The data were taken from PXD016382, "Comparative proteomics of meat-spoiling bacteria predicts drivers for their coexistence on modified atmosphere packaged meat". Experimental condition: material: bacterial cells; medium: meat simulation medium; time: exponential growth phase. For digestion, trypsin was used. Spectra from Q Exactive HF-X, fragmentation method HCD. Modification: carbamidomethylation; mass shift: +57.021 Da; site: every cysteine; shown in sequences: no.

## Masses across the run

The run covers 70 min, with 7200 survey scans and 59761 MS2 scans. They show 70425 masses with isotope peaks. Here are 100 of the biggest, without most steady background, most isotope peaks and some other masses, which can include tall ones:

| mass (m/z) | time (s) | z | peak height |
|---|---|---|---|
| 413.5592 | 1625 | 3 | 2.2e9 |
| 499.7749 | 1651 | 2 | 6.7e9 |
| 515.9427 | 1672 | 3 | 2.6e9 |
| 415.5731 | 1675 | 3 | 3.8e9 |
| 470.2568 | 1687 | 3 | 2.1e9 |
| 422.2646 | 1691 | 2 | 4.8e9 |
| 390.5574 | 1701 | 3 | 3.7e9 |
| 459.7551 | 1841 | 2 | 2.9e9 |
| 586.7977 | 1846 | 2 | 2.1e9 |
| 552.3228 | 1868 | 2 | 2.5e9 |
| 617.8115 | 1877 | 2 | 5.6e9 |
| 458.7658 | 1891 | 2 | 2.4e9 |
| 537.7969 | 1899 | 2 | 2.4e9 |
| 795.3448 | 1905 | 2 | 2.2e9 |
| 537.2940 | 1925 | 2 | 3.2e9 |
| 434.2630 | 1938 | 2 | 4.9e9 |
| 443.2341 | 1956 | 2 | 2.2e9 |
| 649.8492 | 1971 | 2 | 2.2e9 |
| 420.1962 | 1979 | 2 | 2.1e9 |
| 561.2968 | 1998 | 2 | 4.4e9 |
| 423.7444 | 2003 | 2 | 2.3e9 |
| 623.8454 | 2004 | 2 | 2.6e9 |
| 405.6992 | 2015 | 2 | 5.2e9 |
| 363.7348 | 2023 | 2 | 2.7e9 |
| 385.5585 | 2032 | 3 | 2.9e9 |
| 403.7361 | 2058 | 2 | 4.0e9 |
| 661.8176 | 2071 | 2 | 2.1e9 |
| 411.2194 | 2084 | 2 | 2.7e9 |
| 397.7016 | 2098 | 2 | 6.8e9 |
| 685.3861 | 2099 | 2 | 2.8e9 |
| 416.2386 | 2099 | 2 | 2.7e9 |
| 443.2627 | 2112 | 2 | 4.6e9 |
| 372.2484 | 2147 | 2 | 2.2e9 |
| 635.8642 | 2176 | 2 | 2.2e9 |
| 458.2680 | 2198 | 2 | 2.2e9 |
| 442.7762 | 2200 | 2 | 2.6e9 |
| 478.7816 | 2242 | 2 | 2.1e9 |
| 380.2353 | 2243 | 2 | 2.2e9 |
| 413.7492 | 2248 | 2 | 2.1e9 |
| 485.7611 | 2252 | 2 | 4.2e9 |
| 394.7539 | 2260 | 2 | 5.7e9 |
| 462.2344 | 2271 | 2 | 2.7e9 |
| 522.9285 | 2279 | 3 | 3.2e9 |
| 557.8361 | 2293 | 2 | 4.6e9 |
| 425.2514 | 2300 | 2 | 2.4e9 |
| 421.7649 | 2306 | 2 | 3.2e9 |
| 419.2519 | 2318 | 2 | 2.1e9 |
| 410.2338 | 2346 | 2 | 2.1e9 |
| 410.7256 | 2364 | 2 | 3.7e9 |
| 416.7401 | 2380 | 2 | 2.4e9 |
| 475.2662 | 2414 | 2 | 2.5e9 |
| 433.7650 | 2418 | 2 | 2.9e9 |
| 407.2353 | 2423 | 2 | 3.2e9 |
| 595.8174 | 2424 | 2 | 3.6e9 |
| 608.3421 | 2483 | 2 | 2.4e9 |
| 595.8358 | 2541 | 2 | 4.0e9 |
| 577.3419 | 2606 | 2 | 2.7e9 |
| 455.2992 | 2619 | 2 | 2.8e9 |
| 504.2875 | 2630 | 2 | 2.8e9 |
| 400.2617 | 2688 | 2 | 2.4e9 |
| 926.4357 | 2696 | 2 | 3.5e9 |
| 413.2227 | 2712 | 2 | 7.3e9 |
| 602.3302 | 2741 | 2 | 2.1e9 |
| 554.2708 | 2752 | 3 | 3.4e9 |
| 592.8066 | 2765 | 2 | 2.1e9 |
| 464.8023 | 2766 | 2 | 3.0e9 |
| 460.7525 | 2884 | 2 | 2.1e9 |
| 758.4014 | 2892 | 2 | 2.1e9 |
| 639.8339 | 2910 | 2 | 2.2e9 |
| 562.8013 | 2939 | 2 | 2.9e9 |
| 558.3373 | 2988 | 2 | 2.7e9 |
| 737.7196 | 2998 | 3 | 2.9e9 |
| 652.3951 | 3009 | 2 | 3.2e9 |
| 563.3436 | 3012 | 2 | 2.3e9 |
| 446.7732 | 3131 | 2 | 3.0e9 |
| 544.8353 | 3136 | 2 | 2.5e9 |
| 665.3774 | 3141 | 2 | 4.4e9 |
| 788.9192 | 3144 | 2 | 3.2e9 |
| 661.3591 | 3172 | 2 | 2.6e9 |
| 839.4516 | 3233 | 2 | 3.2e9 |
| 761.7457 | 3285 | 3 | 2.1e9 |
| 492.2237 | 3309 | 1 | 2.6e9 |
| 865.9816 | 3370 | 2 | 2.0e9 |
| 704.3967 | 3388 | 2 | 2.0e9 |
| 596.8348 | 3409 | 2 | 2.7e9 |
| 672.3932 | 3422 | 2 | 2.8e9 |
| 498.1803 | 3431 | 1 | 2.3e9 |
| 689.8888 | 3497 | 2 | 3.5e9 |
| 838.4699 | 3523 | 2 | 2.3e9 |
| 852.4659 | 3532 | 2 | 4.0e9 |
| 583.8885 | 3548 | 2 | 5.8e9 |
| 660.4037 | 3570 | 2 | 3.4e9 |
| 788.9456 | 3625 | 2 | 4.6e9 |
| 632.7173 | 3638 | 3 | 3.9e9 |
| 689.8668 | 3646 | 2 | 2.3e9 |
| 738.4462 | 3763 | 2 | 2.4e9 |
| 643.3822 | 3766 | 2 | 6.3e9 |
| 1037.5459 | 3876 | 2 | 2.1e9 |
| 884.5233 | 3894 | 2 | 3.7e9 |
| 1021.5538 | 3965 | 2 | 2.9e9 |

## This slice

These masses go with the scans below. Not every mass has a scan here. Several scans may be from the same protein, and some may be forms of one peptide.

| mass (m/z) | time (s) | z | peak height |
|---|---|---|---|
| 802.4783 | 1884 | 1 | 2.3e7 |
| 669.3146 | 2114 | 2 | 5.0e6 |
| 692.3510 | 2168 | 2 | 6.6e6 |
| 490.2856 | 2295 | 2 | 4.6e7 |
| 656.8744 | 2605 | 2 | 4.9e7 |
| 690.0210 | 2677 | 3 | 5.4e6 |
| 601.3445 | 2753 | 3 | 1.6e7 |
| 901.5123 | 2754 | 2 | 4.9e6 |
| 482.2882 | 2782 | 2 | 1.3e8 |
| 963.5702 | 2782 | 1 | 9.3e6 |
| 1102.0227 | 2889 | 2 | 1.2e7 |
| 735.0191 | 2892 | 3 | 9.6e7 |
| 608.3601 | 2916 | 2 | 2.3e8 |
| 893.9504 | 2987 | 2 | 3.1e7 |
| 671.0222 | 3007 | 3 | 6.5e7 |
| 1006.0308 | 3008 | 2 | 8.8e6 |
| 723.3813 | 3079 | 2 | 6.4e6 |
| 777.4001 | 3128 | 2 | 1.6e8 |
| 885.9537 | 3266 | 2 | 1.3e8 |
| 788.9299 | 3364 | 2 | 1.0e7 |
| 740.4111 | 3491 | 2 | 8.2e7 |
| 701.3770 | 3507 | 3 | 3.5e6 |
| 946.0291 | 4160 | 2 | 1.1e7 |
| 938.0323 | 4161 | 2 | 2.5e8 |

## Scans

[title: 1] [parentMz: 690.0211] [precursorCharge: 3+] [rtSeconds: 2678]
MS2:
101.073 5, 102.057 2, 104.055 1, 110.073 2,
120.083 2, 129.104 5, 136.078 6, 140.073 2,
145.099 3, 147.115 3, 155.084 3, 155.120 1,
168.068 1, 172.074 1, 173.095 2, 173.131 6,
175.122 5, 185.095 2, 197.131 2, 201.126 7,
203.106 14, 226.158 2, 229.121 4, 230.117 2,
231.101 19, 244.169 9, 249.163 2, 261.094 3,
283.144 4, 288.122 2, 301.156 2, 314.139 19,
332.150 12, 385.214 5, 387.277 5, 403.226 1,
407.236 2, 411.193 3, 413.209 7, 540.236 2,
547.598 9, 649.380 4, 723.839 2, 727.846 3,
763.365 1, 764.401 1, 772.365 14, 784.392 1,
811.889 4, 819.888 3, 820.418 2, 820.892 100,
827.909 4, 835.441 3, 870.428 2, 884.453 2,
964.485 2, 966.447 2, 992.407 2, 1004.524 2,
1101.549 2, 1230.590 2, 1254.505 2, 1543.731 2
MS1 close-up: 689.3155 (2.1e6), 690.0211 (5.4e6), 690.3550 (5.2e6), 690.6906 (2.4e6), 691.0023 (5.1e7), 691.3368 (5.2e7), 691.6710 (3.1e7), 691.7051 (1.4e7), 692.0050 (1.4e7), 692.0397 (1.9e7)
Ion assignments: {"147.115": "y1 +K", "244.169": "y2 +P", "407.236": "y3 +Y", "727.846": "y12++", "784.392": "y13++ +I", "827.909": "y14++ +S", "884.453": "y15++ +L", "173.095": "b2 +AT", "301.156": "b3 +Q", "129.104": "y1-H2O", "226.158": "y2-H2O", "155.084": "b2-H2O", "283.144": "b3-H2O", "145.099": "a2", "101.073": "Imm-Q", "110.073": "Imm-H", "136.078": "Imm-Y"}
Match: ATQLSINGQYHDLGYYPK (fairly high)
Protein: Copper ABC transporter permease (CNY62_04030, A0A1D2LZ09)
Likely interfering peptide: TETVPPTDEHEADFDIVR/3 at m/z 691.00, with y1 175.122, b2 231.101, b3 332.150, y3 387.277, y5 649.380, y6 764.401, y7 835.441, y8 964.485, y9 1101.549, y10 1230.590, y13 1543.731

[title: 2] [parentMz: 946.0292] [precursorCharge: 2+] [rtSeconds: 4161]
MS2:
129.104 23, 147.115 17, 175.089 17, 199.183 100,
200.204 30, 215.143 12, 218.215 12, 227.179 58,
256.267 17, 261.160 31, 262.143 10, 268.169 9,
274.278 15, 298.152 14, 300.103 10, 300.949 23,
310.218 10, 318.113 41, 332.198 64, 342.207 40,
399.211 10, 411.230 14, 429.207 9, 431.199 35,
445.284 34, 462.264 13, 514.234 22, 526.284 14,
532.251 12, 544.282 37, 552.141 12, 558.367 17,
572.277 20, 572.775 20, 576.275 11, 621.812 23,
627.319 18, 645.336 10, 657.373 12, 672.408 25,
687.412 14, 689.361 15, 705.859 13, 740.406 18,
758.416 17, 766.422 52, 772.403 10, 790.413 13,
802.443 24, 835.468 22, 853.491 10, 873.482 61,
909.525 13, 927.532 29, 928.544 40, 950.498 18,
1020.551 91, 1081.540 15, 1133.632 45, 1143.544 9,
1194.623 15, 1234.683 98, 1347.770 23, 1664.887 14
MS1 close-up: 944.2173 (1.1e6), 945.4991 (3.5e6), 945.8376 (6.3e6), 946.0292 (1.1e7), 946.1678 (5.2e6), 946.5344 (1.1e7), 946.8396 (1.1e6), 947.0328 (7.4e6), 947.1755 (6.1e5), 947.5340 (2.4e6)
Ion assignments: {"147.115": "y1 +K", "261.160": "y2 +N", "332.198": "y3 +A", "445.284": "y4 +I", "558.367": "y5 +L", "687.412": "y6 +E", "802.443": "y7 +D", "873.482": "y8 +A", "1020.551": "y9 +F", "1133.632": "y10 +L", "1234.683": "y11 +T", "1347.770": "y12 +L", "1664.887": "y14 +DW(ox)", "227.179": "b2 +LI", "342.207": "b3 +D", "544.282": "b4 +W(ox)", "657.373": "b5 +L", "758.416": "b6 +T", "129.104": "y1-H2O", "766.422": "y13-H2O++", "740.406": "b6-H2O", "853.491": "b7-H2O", "199.183": "a2", "215.143": "internal LT", "318.113": "internal DW(ox)", "429.207": "internal ADEL", "431.199": "internal IDW(ox)", "532.251": "internal DW(ox)LT"}
Match: LIDW(ox)LTLFADELIANK (fairly high)
Protein: phosphoenolpyruvate--glycerone phosphotransferase (dhaL, A0A1D2KTQ8)

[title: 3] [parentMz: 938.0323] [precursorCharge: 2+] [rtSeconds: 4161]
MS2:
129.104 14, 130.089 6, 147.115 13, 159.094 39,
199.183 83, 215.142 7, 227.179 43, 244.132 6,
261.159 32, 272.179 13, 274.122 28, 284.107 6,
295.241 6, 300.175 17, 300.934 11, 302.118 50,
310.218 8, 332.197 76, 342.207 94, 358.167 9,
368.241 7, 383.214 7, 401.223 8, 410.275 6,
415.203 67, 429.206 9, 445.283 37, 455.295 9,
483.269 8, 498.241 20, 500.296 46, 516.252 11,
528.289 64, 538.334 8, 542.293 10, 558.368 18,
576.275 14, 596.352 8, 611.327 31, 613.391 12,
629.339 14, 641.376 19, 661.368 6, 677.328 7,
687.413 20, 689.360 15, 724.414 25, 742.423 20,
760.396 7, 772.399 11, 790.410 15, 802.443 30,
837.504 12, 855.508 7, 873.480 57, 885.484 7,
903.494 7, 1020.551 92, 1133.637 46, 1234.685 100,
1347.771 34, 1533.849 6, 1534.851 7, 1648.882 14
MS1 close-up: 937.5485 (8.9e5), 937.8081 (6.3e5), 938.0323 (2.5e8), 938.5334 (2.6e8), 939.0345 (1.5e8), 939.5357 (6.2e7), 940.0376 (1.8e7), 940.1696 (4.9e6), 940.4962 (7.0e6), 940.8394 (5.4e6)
Against scan 2, this peptide measures about 15.99 Da lighter. The peaks in common include scan 2's y5, y6, y7, y8, y9, y10, y11 and y12. Shifted by that mass: scan 2's b4 to 528.289, b5 to 641.376, b6 to 742.423, y14 to 1648.882.
Ion assignments: {"147.115": "y1 +K", "261.159": "y2 +N", "332.197": "y3 +A", "445.283": "y4 +I", "558.368": "y5 +L", "687.413": "y6 +E", "802.443": "y7 +D", "873.480": "y8 +A", "1020.551": "y9 +F", "1133.637": "y10 +L", "1234.685": "y11 +T", "1347.771": "y12 +L", "1533.849": "y13 +W", "1648.882": "y14 +D", "227.179": "b2 +LI", "342.207": "b3 +D", "528.289": "b4 +W", "641.376": "b5 +L", "742.423": "b6 +T", "855.508": "b7 +L", "129.104": "y1-H2O", "130.089": "y1-NH3", "244.132": "y2-NH3", "724.414": "b6-H2O", "837.504": "b7-H2O", "199.183": "a2", "500.296": "a4", "215.142": "internal LT", "272.179": "internal WL-CO", "274.122": "internal DW-CO", "300.175": "internal WL", "302.118": "internal DW", "358.167": "internal DEL", "383.214": "internal WLT-H2O", "401.223": "internal WLT", "415.203": "internal IDW", "429.206": "internal ADEL", "516.252": "internal DWLT", "159.094": "Imm-W", "1534.851": "y13 M+1"}
Match: LIDWLTLFADELIANK (high)
Protein: phosphoenolpyruvate--glycerone phosphotransferase (dhaL, A0A1D2KTQ8)

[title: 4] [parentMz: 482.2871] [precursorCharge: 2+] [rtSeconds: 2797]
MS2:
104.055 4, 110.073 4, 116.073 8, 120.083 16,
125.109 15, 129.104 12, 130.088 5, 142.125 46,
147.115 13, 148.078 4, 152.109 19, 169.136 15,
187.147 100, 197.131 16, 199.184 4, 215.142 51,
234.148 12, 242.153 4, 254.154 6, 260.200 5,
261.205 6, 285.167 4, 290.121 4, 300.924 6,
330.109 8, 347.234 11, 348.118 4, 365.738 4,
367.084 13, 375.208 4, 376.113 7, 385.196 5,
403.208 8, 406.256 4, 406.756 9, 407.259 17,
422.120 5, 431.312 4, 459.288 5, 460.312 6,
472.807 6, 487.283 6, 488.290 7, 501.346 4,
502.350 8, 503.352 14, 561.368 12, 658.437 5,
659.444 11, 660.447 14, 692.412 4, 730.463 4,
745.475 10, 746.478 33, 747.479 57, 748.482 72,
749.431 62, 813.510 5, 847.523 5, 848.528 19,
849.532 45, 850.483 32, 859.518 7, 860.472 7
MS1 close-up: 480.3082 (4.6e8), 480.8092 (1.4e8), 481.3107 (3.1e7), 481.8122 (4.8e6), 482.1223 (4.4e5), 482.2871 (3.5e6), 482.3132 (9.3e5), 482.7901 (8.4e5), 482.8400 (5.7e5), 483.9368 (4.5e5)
Ion assignments: {"147.115": "y1 +K", "234.148": "y2 +S", "347.234": "y3 +L", "561.368": "y5 +TL", "692.412": "y6 +M", "749.431": "y7 +G", "850.483": "y8 +T", "215.142": "b2 +LT", "403.208": "b4 +GM", "129.104": "y1-H2O", "130.088": "y1-NH3", "197.131": "b2-H2O", "254.154": "b3-H2O", "385.196": "b4-H2O", "187.147": "a2", "290.121": "internal TGM", "104.055": "Imm-M"}
Match: LTGMTLLSK (high)
Protein: phosphoenolpyruvate--glycerone phosphotransferase (dhaL, A0A1D2KTQ8)

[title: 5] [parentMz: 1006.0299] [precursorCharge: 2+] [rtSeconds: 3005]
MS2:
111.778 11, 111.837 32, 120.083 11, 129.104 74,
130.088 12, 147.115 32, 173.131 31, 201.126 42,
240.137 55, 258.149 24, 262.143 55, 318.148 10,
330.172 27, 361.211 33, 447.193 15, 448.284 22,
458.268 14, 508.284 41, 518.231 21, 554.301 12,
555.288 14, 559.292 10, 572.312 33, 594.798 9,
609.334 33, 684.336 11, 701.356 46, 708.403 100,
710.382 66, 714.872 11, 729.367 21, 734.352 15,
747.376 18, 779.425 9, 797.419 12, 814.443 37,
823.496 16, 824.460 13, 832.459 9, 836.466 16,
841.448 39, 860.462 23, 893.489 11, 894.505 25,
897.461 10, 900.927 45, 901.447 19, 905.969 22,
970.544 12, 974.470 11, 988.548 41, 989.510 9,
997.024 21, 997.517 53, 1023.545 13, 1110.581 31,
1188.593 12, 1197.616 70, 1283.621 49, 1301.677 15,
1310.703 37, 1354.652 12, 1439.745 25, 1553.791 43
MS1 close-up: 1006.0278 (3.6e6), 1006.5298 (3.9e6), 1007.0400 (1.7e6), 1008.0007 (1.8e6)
Ion assignments: {"147.115": "y1 +K", "262.143": "y2 +D", "361.211": "y3 +V", "508.284": "y4 +F", "609.334": "y5 +T", "710.382": "y6 +T", "894.505": "y8 +AI", "1023.545": "y9 +E", "1110.581": "y10 +S", "1197.616": "y11 +S", "1310.703": "y12 +L", "1439.745": "y13 +E", "1553.791": "y14 +N", "841.448": "y15++ +K", "905.969": "y16++ +E", "201.126": "b2 +SL", "330.172": "b3 +E", "458.268": "b4 +K", "572.312": "b5 +N", "701.356": "b6 +E", "814.443": "b7 +L", "1188.593": "b11", "594.798": "b11++", "1301.677": "b12 +I", "129.104": "y1-H2O", "130.088": "y1-NH3", "897.461": "y16-NH3++", "554.301": "b5-H2O", "555.288": "b5-NH3", "684.336": "b6-NH3", "797.419": "b7-NH3", "173.131": "a2", "997.024": "precursor-H2O++", "997.517": "precursor-NH3++", "240.137": "internal EK-H2O", "258.149": "internal EK", "120.083": "Imm-F"}
Match: SLEKNELSSEAITTFVDK (high)
Protein: phosphoenolpyruvate--glycerone phosphotransferase (dhaL, A0A1D2KTQ8)

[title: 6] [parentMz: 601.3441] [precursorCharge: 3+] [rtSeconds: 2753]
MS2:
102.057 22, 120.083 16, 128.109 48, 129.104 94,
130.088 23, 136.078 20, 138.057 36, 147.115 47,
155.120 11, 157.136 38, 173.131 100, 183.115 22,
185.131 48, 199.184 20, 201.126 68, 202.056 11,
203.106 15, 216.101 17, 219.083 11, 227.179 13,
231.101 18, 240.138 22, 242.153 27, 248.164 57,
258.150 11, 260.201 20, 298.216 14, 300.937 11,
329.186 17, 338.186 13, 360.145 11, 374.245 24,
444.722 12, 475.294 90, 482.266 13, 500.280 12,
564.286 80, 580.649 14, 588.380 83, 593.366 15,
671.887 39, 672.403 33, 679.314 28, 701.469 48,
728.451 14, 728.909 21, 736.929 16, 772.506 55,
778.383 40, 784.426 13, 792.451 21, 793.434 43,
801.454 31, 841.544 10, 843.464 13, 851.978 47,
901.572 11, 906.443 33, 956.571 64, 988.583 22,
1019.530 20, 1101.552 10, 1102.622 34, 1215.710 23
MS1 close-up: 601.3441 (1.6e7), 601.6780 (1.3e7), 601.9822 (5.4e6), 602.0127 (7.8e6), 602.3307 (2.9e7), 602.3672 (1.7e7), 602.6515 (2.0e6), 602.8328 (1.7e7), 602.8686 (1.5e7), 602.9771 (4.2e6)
Ion assignments: {"147.115": "y1 +K", "260.201": "y2 +L", "374.245": "y3 +N", "475.294": "y4 +T", "588.380": "y5 +I", "701.469": "y6 +L", "772.506": "y7 +A", "988.583": "y9 +SE", "1102.622": "y10 +N", "1215.710": "y11 +L", "672.403": "y12++ +K", "736.929": "y13++ +E", "801.454": "y14++ +E", "851.978": "y15++ +T", "201.126": "b2 +VT", "1101.552": "b10", "129.104": "y1-H2O", "130.088": "y1-NH3", "792.451": "y14-H2O++", "843.464": "y15-NH3++", "183.115": "b2-H2O", "173.131": "a2", "157.136": "internal AL-CO", "185.131": "internal AL", "199.184": "internal LI-CO", "203.106": "internal TE-CO", "216.101": "internal TN", "227.179": "internal LI", "231.101": "internal TE", "240.138": "internal EK-H2O", "258.150": "internal EK", "298.216": "internal ALI", "329.186": "internal ITN", "360.145": "internal TEE", "500.280": "internal EEKL", "102.057": "Imm-E"}
Match: VTEEKLNSEALITNLK (high)
Protein: phosphoenolpyruvate--glycerone phosphotransferase (dhaL, A0A1D2KTQ8)

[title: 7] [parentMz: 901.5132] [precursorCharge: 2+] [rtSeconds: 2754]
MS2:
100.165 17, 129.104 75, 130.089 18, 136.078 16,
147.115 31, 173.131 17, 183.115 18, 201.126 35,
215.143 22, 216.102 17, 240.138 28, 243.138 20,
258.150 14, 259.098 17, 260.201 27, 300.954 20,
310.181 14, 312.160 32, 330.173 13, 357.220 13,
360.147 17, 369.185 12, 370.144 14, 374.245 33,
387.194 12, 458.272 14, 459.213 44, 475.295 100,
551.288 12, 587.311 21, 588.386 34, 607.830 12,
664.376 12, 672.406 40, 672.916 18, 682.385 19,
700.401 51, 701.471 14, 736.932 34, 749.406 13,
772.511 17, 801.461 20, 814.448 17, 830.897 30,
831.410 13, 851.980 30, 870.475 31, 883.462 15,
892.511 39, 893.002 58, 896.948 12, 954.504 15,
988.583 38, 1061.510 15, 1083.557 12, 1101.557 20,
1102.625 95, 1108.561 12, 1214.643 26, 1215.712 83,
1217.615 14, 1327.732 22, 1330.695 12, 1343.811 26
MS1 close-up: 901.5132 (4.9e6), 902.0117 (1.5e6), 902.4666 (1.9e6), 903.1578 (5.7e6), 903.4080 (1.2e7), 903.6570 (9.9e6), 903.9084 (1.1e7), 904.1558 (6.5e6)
The same neutral mass as scan 6, at another charge and at about the same time. Shared peaks include scan 6's y7, y9, y10, y11, y12++, y13++, y14++ and y15++.
Ion assignments: {"147.115": "y1 +K", "260.201": "y2 +L", "374.245": "y3 +N", "475.295": "y4 +T", "588.386": "y5 +I", "701.471": "y6 +L", "772.511": "y7 +A", "988.583": "y9 +SE", "1102.625": "y10 +N", "1215.712": "y11 +L", "1343.811": "y12 +K", "672.406": "y12++", "736.932": "y13++ +E", "801.461": "y14++ +E", "851.980": "y15++ +T", "201.126": "b2 +VT", "330.173": "b3 +E", "459.213": "b4 +E", "587.311": "b5 +K", "700.401": "b6 +L", "814.448": "b7 +N", "1101.557": "b10 +SEA", "551.288": "b10++", "1214.643": "b11 +L", "607.830": "b11++", "1327.732": "b12 +I", "664.376": "b12++", "129.104": "y1-H2O", "130.089": "y1-NH3", "357.220": "y3-NH3", "458.272": "y4-NH3", "183.115": "b2-H2O", "312.160": "b3-H2O", "682.385": "b6-H2O", "883.462": "b8-H2O", "1083.557": "b10-H2O", "173.131": "a2", "892.511": "precursor-H2O++", "893.002": "precursor-NH3++", "215.143": "internal IT", "216.102": "internal TN", "240.138": "internal EK-H2O", "258.150": "internal EK", "259.098": "internal EE", "360.147": "internal TEE", "369.185": "internal EEK-H2O", "387.194": "internal EEK"}
Match: VTEEKLNSEALITNLK (high)
Protein: phosphoenolpyruvate--glycerone phosphotransferase (dhaL, A0A1D2KTQ8)

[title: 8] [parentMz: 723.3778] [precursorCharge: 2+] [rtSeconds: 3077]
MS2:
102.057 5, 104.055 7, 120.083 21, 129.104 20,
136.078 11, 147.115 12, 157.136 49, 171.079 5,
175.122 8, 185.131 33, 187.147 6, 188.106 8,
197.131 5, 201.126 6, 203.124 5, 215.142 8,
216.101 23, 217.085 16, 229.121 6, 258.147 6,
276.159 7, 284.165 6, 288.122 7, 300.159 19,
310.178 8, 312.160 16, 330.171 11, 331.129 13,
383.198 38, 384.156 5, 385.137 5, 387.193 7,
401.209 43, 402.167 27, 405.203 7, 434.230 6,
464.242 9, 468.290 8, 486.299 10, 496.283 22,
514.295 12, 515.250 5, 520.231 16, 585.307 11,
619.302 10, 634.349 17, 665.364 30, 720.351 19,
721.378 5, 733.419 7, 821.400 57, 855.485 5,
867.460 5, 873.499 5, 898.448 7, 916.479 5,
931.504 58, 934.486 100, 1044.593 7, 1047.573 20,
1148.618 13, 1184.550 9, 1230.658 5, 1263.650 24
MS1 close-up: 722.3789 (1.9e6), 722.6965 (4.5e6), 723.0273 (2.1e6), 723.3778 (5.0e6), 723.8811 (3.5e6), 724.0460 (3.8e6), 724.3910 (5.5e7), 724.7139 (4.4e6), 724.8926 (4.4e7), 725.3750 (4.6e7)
Ion assignments: {"147.115": "y1 +K", "434.230": "y4 +TAD", "931.504": "y9", "1044.593": "y10 +L", "1230.658": "y12 +DA", "216.101": "b2 +NT", "331.129": "b3 +D", "402.167": "b4 +A", "515.250": "b5 +L", "129.104": "y1-H2O", "384.156": "b4-H2O", "385.137": "b4-NH3", "188.106": "a2", "104.055": "Imm-M"}
Match: NTDALPLGMVTADK (fairly high)
Protein: Copper ABC transporter permease (CNY62_04030, A0A1D2LZ09)
Likely interfering peptide: KNDNIPSEMFEQVGISTEK/3 at m/z 722.70, with y2 276.159, y4 464.242, b5 585.307, y6 634.349, y7 733.419

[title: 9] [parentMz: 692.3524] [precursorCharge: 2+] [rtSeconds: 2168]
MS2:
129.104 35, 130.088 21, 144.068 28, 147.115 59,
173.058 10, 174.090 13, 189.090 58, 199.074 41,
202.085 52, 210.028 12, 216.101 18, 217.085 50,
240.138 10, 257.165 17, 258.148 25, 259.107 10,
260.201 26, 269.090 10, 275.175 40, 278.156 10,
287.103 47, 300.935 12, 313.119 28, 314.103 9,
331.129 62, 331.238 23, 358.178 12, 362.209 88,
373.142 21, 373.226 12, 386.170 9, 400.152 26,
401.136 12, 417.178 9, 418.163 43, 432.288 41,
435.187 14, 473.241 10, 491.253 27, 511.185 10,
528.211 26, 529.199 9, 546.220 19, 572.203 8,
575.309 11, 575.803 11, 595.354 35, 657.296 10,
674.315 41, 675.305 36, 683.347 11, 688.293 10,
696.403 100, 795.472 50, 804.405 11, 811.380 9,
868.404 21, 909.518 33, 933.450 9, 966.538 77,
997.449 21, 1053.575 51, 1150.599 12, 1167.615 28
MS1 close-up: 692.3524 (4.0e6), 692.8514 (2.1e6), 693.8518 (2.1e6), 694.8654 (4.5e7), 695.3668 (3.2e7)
Ion assignments: {"147.115": "y1 +K", "260.201": "y2 +I", "331.238": "y3 +A", "432.288": "y4 +T", "595.354": "y5 +Y", "696.403": "y6 +T", "795.472": "y7 +V", "909.518": "y8 +N", "966.538": "y9 +G", "1053.575": "y10 +S", "1167.615": "y11 +N", "217.085": "b2 +DT", "331.129": "b3 +N", "418.163": "b4 +S", "688.293": "b7 +GNV", "129.104": "y1-H2O", "130.088": "y1-NH3", "1150.599": "y11-NH3", "575.309": "y11-H2O++", "575.803": "y11-NH3++", "199.074": "b2-H2O", "313.119": "b3-H2O", "314.103": "b3-NH3", "400.152": "b4-H2O", "401.136": "b4-NH3", "572.203": "b6-NH3", "189.090": "a2", "683.347": "precursor-H2O++", "174.090": "internal NS-CO", "202.085": "internal NS", "216.101": "internal TN", "259.107": "internal NSG", "358.178": "internal SGNV"}
Match: DTNSGNVTYTAIK (high)
Protein: Copper ABC transporter permease (CNY62_04030, A0A1D2LZ09)

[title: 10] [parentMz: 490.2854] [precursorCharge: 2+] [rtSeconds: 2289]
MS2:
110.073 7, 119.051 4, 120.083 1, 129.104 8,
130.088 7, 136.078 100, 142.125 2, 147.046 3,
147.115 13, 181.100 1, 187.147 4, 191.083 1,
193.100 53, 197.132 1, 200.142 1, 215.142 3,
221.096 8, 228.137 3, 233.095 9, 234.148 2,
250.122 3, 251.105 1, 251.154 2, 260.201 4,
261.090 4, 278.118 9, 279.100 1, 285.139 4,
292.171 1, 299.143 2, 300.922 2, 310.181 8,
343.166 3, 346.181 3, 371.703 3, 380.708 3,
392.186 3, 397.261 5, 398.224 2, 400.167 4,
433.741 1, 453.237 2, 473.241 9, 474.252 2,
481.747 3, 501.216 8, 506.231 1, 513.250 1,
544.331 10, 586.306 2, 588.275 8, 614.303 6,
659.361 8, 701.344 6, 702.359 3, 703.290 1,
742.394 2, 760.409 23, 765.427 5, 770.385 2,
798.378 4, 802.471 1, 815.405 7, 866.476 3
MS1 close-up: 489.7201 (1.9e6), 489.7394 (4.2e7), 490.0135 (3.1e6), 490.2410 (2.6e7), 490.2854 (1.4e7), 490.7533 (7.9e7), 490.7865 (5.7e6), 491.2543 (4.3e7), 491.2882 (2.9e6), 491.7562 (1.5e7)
Against scan 4, this peptide measures about 16.00 Da heavier. Recurring here: that scan's b2, y1 and y2. Moved by the same mass: that scan's y7 to 765.427, y8 to 866.476.
Ion assignments: {"147.115": "y1 +K", "234.148": "y2 +S", "765.427": "y7", "866.476": "y8 +T", "433.741": "y8++", "215.142": "b2 +LT", "129.104": "y1-H2O", "130.088": "y1-NH3", "802.471": "y8-CH4SO", "197.132": "b2-H2O", "187.147": "a2"}
Match: LTGM(ox)TLLSK (fairly high)
Protein: phosphoenolpyruvate--glycerone phosphotransferase (dhaL, A0A1D2KTQ8)

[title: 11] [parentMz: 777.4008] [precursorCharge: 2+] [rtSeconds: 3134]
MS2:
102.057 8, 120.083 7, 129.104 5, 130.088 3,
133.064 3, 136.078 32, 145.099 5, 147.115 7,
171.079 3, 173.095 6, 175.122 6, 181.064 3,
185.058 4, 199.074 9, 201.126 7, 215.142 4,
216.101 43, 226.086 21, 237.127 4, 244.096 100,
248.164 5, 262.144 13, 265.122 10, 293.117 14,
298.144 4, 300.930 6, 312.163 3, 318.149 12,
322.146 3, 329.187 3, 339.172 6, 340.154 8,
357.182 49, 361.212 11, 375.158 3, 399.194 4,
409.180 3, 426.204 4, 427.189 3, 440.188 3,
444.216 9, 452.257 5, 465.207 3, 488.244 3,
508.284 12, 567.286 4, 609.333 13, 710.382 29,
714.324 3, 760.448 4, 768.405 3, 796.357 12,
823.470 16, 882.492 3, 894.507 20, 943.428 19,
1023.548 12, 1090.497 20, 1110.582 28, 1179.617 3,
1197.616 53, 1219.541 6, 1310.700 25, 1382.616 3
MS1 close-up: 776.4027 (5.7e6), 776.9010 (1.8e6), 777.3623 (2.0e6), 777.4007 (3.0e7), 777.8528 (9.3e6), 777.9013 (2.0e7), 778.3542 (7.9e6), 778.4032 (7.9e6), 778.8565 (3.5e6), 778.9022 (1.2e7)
Relative to scan 5, the neutral mass is about 457.26 Da lighter. Shared peaks include scan 5's y4, y5, y6, y8, y9, y10, y11 and y12. Shifted by that mass: scan 5's b6 to 244.096 (b2 here), b7 to 357.182 (b3 here).
Ion assignments: {"147.115": "y1 +K", "262.144": "y2 +D", "361.212": "y3 +V", "508.284": "y4 +F", "609.333": "y5 +T", "710.382": "y6 +T", "823.470": "y7 +I", "894.507": "y8 +A", "1023.548": "y9 +E", "1110.582": "y10 +S", "1197.616": "y11 +S", "1310.700": "y12 +L", "244.096": "b2 +NE", "357.182": "b3 +L", "444.216": "b4 +S", "129.104": "y1-H2O", "130.088": "y1-NH3", "226.086": "b2-H2O", "339.172": "b3-H2O", "340.154": "b3-NH3", "426.204": "b4-H2O", "427.189": "b4-NH3", "216.101": "a2", "329.187": "a3", "201.126": "internal LS", "215.142": "internal IT", "375.158": "internal SSEA", "102.057": "Imm-E", "120.083": "Imm-F"}
Match: NELSSEAITTFVDK (high)
Protein: phosphoenolpyruvate--glycerone phosphotransferase (dhaL, A0A1D2KTQ8)

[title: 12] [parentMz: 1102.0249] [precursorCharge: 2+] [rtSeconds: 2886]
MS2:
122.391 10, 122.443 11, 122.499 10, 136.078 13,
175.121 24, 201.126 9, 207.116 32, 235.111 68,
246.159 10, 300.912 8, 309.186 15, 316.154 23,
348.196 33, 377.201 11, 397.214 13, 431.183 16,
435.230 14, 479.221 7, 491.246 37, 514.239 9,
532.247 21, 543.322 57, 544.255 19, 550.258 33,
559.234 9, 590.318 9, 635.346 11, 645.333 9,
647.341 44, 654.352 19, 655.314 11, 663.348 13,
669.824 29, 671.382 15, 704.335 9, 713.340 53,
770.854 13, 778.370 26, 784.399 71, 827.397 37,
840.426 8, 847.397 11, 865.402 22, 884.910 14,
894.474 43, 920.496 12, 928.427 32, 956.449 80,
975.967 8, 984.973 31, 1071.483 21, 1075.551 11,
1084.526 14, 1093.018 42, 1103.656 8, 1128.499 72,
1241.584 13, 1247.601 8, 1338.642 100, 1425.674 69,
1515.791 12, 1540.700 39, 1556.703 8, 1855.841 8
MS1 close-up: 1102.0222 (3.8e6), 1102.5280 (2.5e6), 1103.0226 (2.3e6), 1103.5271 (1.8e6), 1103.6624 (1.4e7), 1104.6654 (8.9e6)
Ion assignments: {"175.121": "y1 +R", "246.159": "y2 +A", "377.201": "y3 +M", "491.246": "y4 +N", "590.318": "y5 +V", "647.341": "y6 +G", "784.399": "y7 +H", "956.449": "y9 +GD", "1071.483": "y10 +D", "1128.499": "y11 +G", "1241.584": "y12 +I", "1338.642": "y13 +P", "669.824": "y13++", "1425.674": "y14 +S", "713.340": "y14++", "1540.700": "y15 +D", "770.854": "y15++", "827.397": "y16++ +L", "884.910": "y17++ +D", "1855.841": "y18 +S", "928.427": "y18++", "984.973": "y19++ +L", "235.111": "b2 +AY", "348.196": "b3 +L", "435.230": "b4 +S", "550.258": "b5 +D", "663.348": "b6 +L", "778.370": "b7 +D", "865.402": "b8 +S", "1075.551": "b10 +PI", "1247.601": "b12 +GD", "1556.703": "b15 +GDH", "704.335": "y14-H2O++", "975.967": "y19-H2O++", "532.247": "b5-H2O", "645.333": "b6-H2O", "847.397": "b8-H2O", "207.116": "a2", "635.346": "a6", "1093.018": "precursor-H2O++", "201.126": "internal LS", "316.154": "internal LSD", "431.183": "internal SDLD", "479.221": "internal YLSD", "136.078": "Imm-Y"}
Match: AYLSDLDSPIGDGDHGVNMAR (high)
Protein: phosphoenolpyruvate--glycerone phosphotransferase (dhaL, A0A1D2KTQ8)

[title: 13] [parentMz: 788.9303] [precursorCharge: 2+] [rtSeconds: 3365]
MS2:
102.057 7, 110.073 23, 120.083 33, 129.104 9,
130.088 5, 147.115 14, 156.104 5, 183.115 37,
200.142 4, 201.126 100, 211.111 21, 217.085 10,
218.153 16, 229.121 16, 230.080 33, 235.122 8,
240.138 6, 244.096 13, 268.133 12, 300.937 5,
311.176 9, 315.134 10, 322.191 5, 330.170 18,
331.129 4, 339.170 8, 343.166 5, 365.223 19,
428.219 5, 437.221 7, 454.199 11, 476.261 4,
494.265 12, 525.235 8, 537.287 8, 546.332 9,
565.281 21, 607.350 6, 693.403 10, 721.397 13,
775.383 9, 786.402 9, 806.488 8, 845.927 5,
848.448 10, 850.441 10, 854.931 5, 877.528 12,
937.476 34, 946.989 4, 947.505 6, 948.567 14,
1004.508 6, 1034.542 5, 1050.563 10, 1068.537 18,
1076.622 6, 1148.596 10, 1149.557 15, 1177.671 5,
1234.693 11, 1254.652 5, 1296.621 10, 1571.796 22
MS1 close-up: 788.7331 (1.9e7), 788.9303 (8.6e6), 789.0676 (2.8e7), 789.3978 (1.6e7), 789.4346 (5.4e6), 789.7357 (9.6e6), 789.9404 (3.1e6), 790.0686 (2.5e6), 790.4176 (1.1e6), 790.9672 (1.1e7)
Ion assignments: {"147.115": "y1 +K", "218.153": "y2 +A", "546.332": "y5 +SQL", "693.403": "y6 +F", "806.488": "y7 +L", "877.528": "y8 +A", "948.567": "y9 +A", "1076.622": "y10 +Q", "1177.671": "y11 +T", "1234.693": "y12 +G", "230.080": "b2 +DN", "343.166": "b3 +L", "129.104": "y1-H2O", "130.088": "y1-NH3", "200.142": "y2-H2O", "201.126": "y2-NH3", "120.083": "Imm-F"}
Match: DNLGTQAALFSQLAK (high)
Protein: Copper ABC transporter permease (CNY62_04030, A0A1D2LZ09)

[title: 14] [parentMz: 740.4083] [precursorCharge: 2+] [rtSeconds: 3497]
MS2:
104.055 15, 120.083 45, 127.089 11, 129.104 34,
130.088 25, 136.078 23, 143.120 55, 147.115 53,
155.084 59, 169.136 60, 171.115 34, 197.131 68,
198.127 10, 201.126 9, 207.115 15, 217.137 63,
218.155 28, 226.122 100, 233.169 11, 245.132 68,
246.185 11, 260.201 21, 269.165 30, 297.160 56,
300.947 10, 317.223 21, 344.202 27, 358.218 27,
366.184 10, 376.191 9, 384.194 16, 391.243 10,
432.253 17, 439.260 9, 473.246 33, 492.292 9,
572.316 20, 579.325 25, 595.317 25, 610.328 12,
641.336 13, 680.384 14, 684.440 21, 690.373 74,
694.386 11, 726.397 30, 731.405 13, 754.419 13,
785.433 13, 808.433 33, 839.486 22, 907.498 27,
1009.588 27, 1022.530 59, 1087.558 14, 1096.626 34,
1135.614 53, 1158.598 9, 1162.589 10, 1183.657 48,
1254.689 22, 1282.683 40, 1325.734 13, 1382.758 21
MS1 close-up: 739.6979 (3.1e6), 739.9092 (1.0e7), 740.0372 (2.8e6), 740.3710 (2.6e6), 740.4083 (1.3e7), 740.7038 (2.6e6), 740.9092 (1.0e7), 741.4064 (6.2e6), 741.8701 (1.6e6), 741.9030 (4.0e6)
Ion assignments: {"147.115": "y1 +K", "260.201": "y2 +L", "391.243": "y3 +M", "492.292": "y4 +T", "579.325": "y5 +S", "726.397": "y6 +F", "839.486": "y7 +L", "1009.588": "y9 +GL", "1096.626": "y10 +S", "1183.657": "y11 +S", "1254.689": "y12 +A", "1325.734": "y13 +A", "1382.758": "y14 +G", "155.084": "b2 +PG", "226.122": "b3 +A", "297.160": "b4 +A", "384.194": "b5 +S", "641.336": "b8 +SGL", "754.419": "b9 +L", "129.104": "y1-H2O", "130.088": "y1-NH3", "366.184": "b5-H2O", "127.089": "a2", "198.127": "a3", "269.165": "a4", "731.405": "precursor-H2O++", "104.055": "Imm-M", "120.083": "Imm-F"}
Match: PGAASSGLLFSTMLK (high)
Protein: phosphoenolpyruvate--glycerone phosphotransferase (dhaL, A0A1D2KTQ8)

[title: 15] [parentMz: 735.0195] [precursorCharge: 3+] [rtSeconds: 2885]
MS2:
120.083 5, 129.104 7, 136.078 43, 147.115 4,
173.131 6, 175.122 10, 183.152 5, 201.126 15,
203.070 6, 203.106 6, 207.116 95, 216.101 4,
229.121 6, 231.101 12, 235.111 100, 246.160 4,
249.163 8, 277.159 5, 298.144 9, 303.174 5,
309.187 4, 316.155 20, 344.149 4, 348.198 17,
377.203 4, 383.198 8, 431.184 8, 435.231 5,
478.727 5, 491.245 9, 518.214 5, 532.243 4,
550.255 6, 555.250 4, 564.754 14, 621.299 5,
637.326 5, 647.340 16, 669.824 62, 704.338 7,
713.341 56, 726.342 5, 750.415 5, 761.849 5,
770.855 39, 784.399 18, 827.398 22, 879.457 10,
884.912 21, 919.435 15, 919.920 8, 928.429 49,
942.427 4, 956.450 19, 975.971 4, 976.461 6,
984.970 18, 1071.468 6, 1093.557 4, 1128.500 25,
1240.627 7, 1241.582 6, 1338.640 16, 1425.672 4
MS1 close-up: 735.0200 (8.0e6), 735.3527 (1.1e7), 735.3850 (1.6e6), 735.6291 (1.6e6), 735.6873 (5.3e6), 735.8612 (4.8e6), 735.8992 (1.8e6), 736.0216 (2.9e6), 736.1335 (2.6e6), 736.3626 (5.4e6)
The same neutral mass as scan 12, at another charge and at about the same time. Shared peaks include scan 12's y13++, y14, y14++, y15++, y16++, y17++, y18++ and y19++.
Ion assignments: {"175.122": "y1 +R", "246.160": "y2 +A", "377.203": "y3 +M", "491.245": "y4 +N", "647.340": "y6 +GV", "784.399": "y7 +H", "956.450": "y9 +GD", "478.727": "y9++", "1128.500": "y11 +GD", "564.754": "y11++", "1241.582": "y12 +I", "621.299": "y12++", "1338.640": "y13 +P", "669.824": "y13++", "1425.672": "y14 +S", "713.341": "y14++", "770.855": "y15++ +D", "827.398": "y16++ +L", "884.912": "y17++ +D", "928.429": "y18++ +S", "984.970": "y19++ +L", "235.111": "b2 +AY", "348.198": "b3 +L", "435.231": "b4 +S", "550.255": "b5 +D", "704.338": "y14-H2O++", "761.849": "y15-H2O++", "919.920": "y18-NH3++", "975.971": "y19-H2O++", "976.461": "y19-NH3++", "532.243": "b5-H2O", "207.116": "a2", "173.131": "internal LS-CO", "201.126": "internal LS", "203.070": "internal SD", "229.121": "internal DL", "249.163": "internal YL-CO", "277.159": "internal YL", "298.144": "internal LSD-H2O", "316.155": "internal LSD", "344.149": "internal DLD", "383.198": "internal PIGD", "431.184": "internal SDLD", "555.250": "internal PIGDGD", "136.078": "Imm-Y"}
Match: AYLSDLDSPIGDGDHGVNMAR (high)
Protein: phosphoenolpyruvate--glycerone phosphotransferase (dhaL, A0A1D2KTQ8)
Likely interfering peptide: TEFDVELTSAGSSK/2 at m/z 735.86, with y1 147.115, b2 231.101, y7 637.326, y8 750.415, y9 879.457, y11 1093.557, y12 1240.627

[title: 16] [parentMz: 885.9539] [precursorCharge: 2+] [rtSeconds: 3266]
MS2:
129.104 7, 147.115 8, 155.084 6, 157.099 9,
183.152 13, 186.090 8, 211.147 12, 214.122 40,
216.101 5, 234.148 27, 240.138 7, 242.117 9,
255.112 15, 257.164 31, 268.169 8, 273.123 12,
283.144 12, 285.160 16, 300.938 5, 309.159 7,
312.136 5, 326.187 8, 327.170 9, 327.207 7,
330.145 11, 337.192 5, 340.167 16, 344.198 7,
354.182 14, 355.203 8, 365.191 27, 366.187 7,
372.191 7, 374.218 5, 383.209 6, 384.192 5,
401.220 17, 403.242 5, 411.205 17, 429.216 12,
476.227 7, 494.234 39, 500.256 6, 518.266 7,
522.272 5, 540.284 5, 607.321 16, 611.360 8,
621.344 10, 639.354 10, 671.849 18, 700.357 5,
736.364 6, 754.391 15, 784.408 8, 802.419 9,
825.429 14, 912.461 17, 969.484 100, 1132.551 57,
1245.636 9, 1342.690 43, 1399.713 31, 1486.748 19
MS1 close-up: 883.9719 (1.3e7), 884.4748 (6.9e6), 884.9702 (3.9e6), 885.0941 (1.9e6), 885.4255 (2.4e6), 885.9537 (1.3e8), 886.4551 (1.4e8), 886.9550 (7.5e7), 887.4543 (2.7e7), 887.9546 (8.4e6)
Ion assignments: {"147.115": "y1 +K", "234.148": "y2 +S", "365.191": "y3 +M", "494.234": "y4 +E", "607.321": "y5 +I", "754.391": "y6 +F", "825.429": "y7 +A", "912.461": "y8 +S", "969.484": "y9 +G", "1132.551": "y10 +Y", "1245.636": "y11 +L", "1342.690": "y12 +P", "671.849": "y12++", "1399.713": "y13 +G", "700.357": "y13++", "1486.748": "y14 +S", "157.099": "b2 +VG", "214.122": "b3 +G", "285.160": "b4 +A", "372.191": "b5 +S", "429.216": "b6 +G", "639.354": "b8 +PL", "802.419": "b9 +Y", "476.227": "y4-H2O", "354.182": "b5-H2O", "411.205": "b6-H2O", "621.344": "b8-H2O", "784.408": "b9-H2O", "129.104": "a2", "257.164": "a4", "344.198": "a5", "401.220": "a6", "611.360": "a8", "155.084": "internal GP", "183.152": "internal PL-CO", "186.090": "internal GGA", "211.147": "internal PL", "216.101": "internal GAS", "242.117": "internal SGP", "268.169": "internal GPL", "273.123": "internal GGAS", "355.203": "internal SGPL", "518.266": "internal PLYGS"}
Match: VGGASGPLYGSAFIEMSK (high)
Protein: phosphoenolpyruvate--glycerone phosphotransferase (dhaL, A0A1D2KTQ8)

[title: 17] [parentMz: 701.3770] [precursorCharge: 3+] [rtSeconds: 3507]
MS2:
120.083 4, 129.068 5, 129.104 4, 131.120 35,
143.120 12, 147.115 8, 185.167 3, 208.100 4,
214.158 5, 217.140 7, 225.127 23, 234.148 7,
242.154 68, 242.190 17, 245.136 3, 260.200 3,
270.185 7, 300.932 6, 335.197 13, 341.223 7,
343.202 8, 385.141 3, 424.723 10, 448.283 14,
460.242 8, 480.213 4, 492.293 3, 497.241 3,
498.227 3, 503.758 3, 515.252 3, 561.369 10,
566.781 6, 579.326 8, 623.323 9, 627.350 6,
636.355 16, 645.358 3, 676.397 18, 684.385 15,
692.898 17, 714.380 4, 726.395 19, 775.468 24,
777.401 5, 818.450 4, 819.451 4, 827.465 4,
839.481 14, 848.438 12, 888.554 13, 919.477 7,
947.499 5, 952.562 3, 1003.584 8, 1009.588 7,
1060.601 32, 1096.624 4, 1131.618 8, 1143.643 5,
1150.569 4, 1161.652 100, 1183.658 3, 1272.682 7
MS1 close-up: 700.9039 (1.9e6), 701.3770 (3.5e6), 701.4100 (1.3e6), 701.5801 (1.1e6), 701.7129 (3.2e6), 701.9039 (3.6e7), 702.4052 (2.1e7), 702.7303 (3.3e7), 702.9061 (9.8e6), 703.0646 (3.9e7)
Compared with scan 14, the neutral mass is about 622.31 Da heavier. The peaks in common include scan 14's y2, y4, y5, y6, y7, y9, y10 and y11. Shifted by that mass: scan 14's b2 to 777.401 (b8 here), b3 to 848.438 (b9 here), b4 to 919.477 (b10 here).
Ion assignments: {"147.115": "y1 +K", "260.200": "y2 +L", "492.293": "y4 +TM", "579.326": "y5 +S", "726.395": "y6 +F", "839.481": "y7 +L", "952.562": "y8 +L", "1009.588": "y9 +G", "1096.624": "y10 +S", "1183.658": "y11 +S", "623.323": "b6", "777.401": "b8 +PG", "848.438": "b9 +A", "424.723": "b9++", "919.477": "b10 +A", "460.242": "b10++", "503.758": "b11++ +S", "1150.569": "b13 +SG", "129.104": "y1-H2O", "242.190": "y2-H2O", "566.781": "b13-H2O++", "120.083": "Imm-F"}
Match: SIGHIDPGAASSGLLFSTMLK (fairly high)
Protein: phosphoenolpyruvate--glycerone phosphotransferase (dhaL, A0A1D2KTQ8)
Likely interfering peptide: LQTGDIVDILTSK/2 at m/z 701.90, with y2 234.148, b2 242.154, y3 335.197, b3 343.202, y4 448.283, b5 515.252, y5 561.369, y6 676.397, y7 775.468, y8 888.554, y9 1003.584, y10 1060.601, y11 1161.652

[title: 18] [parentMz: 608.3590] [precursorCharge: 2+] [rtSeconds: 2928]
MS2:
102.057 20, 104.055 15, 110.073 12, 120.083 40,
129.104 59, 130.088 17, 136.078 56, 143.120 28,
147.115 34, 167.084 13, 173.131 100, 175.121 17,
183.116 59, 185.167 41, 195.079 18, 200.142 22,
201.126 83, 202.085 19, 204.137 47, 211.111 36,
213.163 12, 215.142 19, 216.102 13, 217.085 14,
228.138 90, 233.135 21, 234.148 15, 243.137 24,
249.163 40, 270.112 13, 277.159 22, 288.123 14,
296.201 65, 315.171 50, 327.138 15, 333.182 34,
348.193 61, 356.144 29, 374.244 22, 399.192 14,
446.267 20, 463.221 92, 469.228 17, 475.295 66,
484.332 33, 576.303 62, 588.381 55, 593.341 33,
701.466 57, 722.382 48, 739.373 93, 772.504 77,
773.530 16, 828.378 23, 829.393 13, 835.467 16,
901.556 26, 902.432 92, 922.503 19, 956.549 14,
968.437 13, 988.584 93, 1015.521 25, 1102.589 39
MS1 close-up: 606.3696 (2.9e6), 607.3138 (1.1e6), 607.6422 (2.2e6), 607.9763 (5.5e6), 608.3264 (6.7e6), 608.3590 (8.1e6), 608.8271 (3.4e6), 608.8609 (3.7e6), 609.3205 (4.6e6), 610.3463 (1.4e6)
Relative to scan 6, this peptide measures about 586.31 Da lighter. Shared peaks include that scan's y1, y3, y4, y5, y6, y7 and y9.
Ion assignments: {"147.115": "y1 +K", "374.244": "y3 +NL", "475.295": "y4 +T", "588.381": "y5 +I", "701.466": "y6 +L", "772.504": "y7 +A", "901.556": "y8 +E", "988.584": "y9 +S", "228.138": "b2 +LN", "315.171": "b3 +S", "129.104": "y1-H2O", "130.088": "y1-NH3", "211.111": "b2-NH3", "200.142": "a2", "270.112": "internal SEA-H2O", "288.123": "internal SEA", "102.057": "Imm-E"}
Match: LNSEALITNLK (high)
Protein: phosphoenolpyruvate--glycerone phosphotransferase (dhaL, A0A1D2KTQ8)
Likely interfering peptide: MSHISTGGGASLEFIEGK/3 at m/z 607.64, with y2 204.137, y3 333.182, b3 356.144, y4 446.267, b4 469.228, y5 593.341, y6 722.382, b9 828.378, y7 835.467, y8 922.503

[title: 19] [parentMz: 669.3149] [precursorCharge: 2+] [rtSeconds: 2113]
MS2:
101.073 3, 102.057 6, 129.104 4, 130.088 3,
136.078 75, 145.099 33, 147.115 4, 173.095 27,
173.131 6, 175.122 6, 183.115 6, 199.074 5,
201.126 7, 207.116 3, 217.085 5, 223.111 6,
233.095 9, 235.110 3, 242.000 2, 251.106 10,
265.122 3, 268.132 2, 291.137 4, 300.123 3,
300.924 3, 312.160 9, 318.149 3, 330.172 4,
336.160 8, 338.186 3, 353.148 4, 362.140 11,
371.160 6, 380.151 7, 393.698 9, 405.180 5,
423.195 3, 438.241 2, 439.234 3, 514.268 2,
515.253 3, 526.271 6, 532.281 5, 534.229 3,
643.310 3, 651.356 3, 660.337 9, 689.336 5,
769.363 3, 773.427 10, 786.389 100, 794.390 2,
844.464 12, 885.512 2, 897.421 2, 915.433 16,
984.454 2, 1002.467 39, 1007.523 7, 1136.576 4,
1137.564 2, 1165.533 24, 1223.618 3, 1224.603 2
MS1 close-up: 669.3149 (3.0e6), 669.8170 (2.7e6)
Ion assignments: {"175.122": "y1 +R", "338.186": "y2 +Y", "439.234": "y3 +T", "526.271": "y4 +S", "689.336": "y5 +Y", "786.389": "y6 +P", "393.698": "y6++", "915.433": "y7 +E", "1002.467": "y8 +S", "1165.533": "y9 +Y", "173.095": "b2 +TA", "336.160": "b3 +Y", "423.195": "b4 +S", "769.363": "y6-NH3", "897.421": "y7-H2O", "984.454": "y8-H2O", "318.149": "b3-H2O", "405.180": "b4-H2O", "534.229": "b5-H2O", "145.099": "a2", "199.074": "internal SE-H2O", "207.116": "internal AY-CO", "217.085": "internal SE", "223.111": "internal YS-CO", "233.095": "internal YS-H2O", "235.110": "internal AY", "251.106": "internal YS", "265.122": "internal TY", "362.140": "internal YSE-H2O", "380.151": "internal YSE", "102.057": "Imm-E", "136.078": "Imm-Y"}
Match: TAYSEPYSTYR (high)
Protein: Copper ABC transporter permease (CNY62_04030, A0A1D2LZ09)
Likely interfering peptide: LSEYALQQQEK/2 at m/z 668.85, with y1 147.115, b2 201.126, b3 330.172, y4 532.281, y5 660.337, y6 773.427, y7 844.464, y8 1007.523, y9 1136.576

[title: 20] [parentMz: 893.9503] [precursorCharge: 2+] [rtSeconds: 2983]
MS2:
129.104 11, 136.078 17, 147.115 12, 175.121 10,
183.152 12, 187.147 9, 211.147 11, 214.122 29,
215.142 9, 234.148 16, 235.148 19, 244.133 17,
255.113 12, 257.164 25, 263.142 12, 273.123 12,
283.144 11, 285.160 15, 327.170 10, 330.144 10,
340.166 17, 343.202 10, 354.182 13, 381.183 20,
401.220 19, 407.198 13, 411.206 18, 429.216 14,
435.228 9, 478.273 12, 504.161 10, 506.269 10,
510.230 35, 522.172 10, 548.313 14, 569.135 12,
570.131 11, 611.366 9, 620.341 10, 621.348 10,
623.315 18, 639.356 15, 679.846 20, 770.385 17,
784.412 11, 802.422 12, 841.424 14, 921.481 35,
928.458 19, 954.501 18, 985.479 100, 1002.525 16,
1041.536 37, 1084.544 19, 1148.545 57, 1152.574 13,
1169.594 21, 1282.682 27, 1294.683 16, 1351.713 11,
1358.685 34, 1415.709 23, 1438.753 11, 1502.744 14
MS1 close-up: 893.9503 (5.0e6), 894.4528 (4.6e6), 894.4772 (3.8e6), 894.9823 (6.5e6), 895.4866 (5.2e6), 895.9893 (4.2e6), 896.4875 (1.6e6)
Against scan 16, the neutral mass is about 15.99 Da heavier. Shared peaks include scan 16's b3, b4, b6, b8, b9, y1 and y2. Shifted by that mass: scan 16's y3 to 381.183, y4 to 510.230, y5 to 623.315, y6 to 770.385, y7 to 841.424.
Ion assignments: {"147.115": "y1 +K", "234.148": "y2 +S", "381.183": "y3 +M(ox)", "510.230": "y4 +E", "623.315": "y5 +I", "770.385": "y6 +F", "841.424": "y7 +A", "928.458": "y8 +S", "985.479": "y9 +G", "1148.545": "y10 +Y", "1358.685": "y12 +PL", "679.846": "y12++", "1415.709": "y13 +G", "1502.744": "y14 +S", "214.122": "b3 +VGG", "285.160": "b4 +A", "429.216": "b6 +SG", "639.356": "b8 +PL", "802.422": "b9 +Y", "921.481": "y9-CH4SO", "1084.544": "y10-CH4SO", "1294.683": "y12-CH4SO", "1351.713": "y13-CH4SO", "354.182": "b5-H2O", "411.206": "b6-H2O", "621.348": "b8-H2O", "784.412": "b9-H2O", "129.104": "a2", "257.164": "a4", "401.220": "a6", "183.152": "internal PL-CO", "211.147": "internal PL", "273.123": "internal GGAS", "136.078": "Imm-Y"}
Match: VGGASGPLYGSAFIEM(ox)SK (high)
Protein: phosphoenolpyruvate--glycerone phosphotransferase (dhaL, A0A1D2KTQ8)
Likely interfering peptide: VYSGVLQSGSYVLNSSK/2 at m/z 894.48, with b2 263.142, b4 407.198, y4 435.228, b5 506.269, y5 548.313, y9 954.501, y10 1041.536, y11 1169.594, y12 1282.682

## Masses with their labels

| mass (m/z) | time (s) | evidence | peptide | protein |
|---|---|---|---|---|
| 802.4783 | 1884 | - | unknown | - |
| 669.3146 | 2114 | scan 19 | TAYSEPYSTYR | Copper ABC transporter permease (A0A1D2LZ09) |
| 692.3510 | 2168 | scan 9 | DTNSGNVTYTAIK | Copper ABC transporter permease (A0A1D2LZ09) |
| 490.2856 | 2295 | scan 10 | LTGM(ox)TLLSK | dhaL |
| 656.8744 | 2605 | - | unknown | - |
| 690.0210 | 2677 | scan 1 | ATQLSINGQYHDLGYYPK | Copper ABC transporter permease (A0A1D2LZ09) |
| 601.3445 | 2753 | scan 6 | VTEEKLNSEALITNLK | dhaL |
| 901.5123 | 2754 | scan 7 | VTEEKLNSEALITNLK | dhaL |
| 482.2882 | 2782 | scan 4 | LTGMTLLSK | dhaL |
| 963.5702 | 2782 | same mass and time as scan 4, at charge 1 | LTGMTLLSK | dhaL |
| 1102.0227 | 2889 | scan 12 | AYLSDLDSPIGDGDHGVNMAR | dhaL |
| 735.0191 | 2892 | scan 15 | AYLSDLDSPIGDGDHGVNMAR | dhaL |
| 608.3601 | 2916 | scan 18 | LNSEALITNLK | dhaL |
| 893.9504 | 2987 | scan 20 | VGGASGPLYGSAFIEM(ox)SK | dhaL |
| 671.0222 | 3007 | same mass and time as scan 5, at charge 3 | SLEKNELSSEAITTFVDK | dhaL |
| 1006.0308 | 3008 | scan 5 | SLEKNELSSEAITTFVDK | dhaL |
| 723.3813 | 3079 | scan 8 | NTDALPLGMVTADK | Copper ABC transporter permease (A0A1D2LZ09) |
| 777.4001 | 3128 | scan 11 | NELSSEAITTFVDK | dhaL |
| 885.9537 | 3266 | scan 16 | VGGASGPLYGSAFIEMSK | dhaL |
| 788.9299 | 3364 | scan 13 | DNLGTQAALFSQLAK | Copper ABC transporter permease (A0A1D2LZ09) |
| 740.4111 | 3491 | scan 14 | PGAASSGLLFSTMLK | dhaL |
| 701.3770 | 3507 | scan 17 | SIGHIDPGAASSGLLFSTMLK | dhaL |
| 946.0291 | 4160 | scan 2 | LIDW(ox)LTLFADELIANK | dhaL |
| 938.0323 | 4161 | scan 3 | LIDWLTLFADELIANK | dhaL |

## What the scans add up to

- Scans 1, 8, 9, 13 and 19: 5 peptides of Copper ABC transporter permease (CNY62_04030, A0A1D2LZ09). These scans cover residues 474-484, 592-605, 615-629, 653-665 and 711-728 of its 870 residues.
- Scans 2, 3, 4, 5, 6, 7, 10, 11, 12, 14, 15, 16, 17, 18 and 20: 10 peptides of phosphoenolpyruvate--glycerone phosphotransferase (dhaL, A0A1D2KTQ8). These scans cover residues 7-43, 66-108, 137-154 and 172-192 of its 198 residues.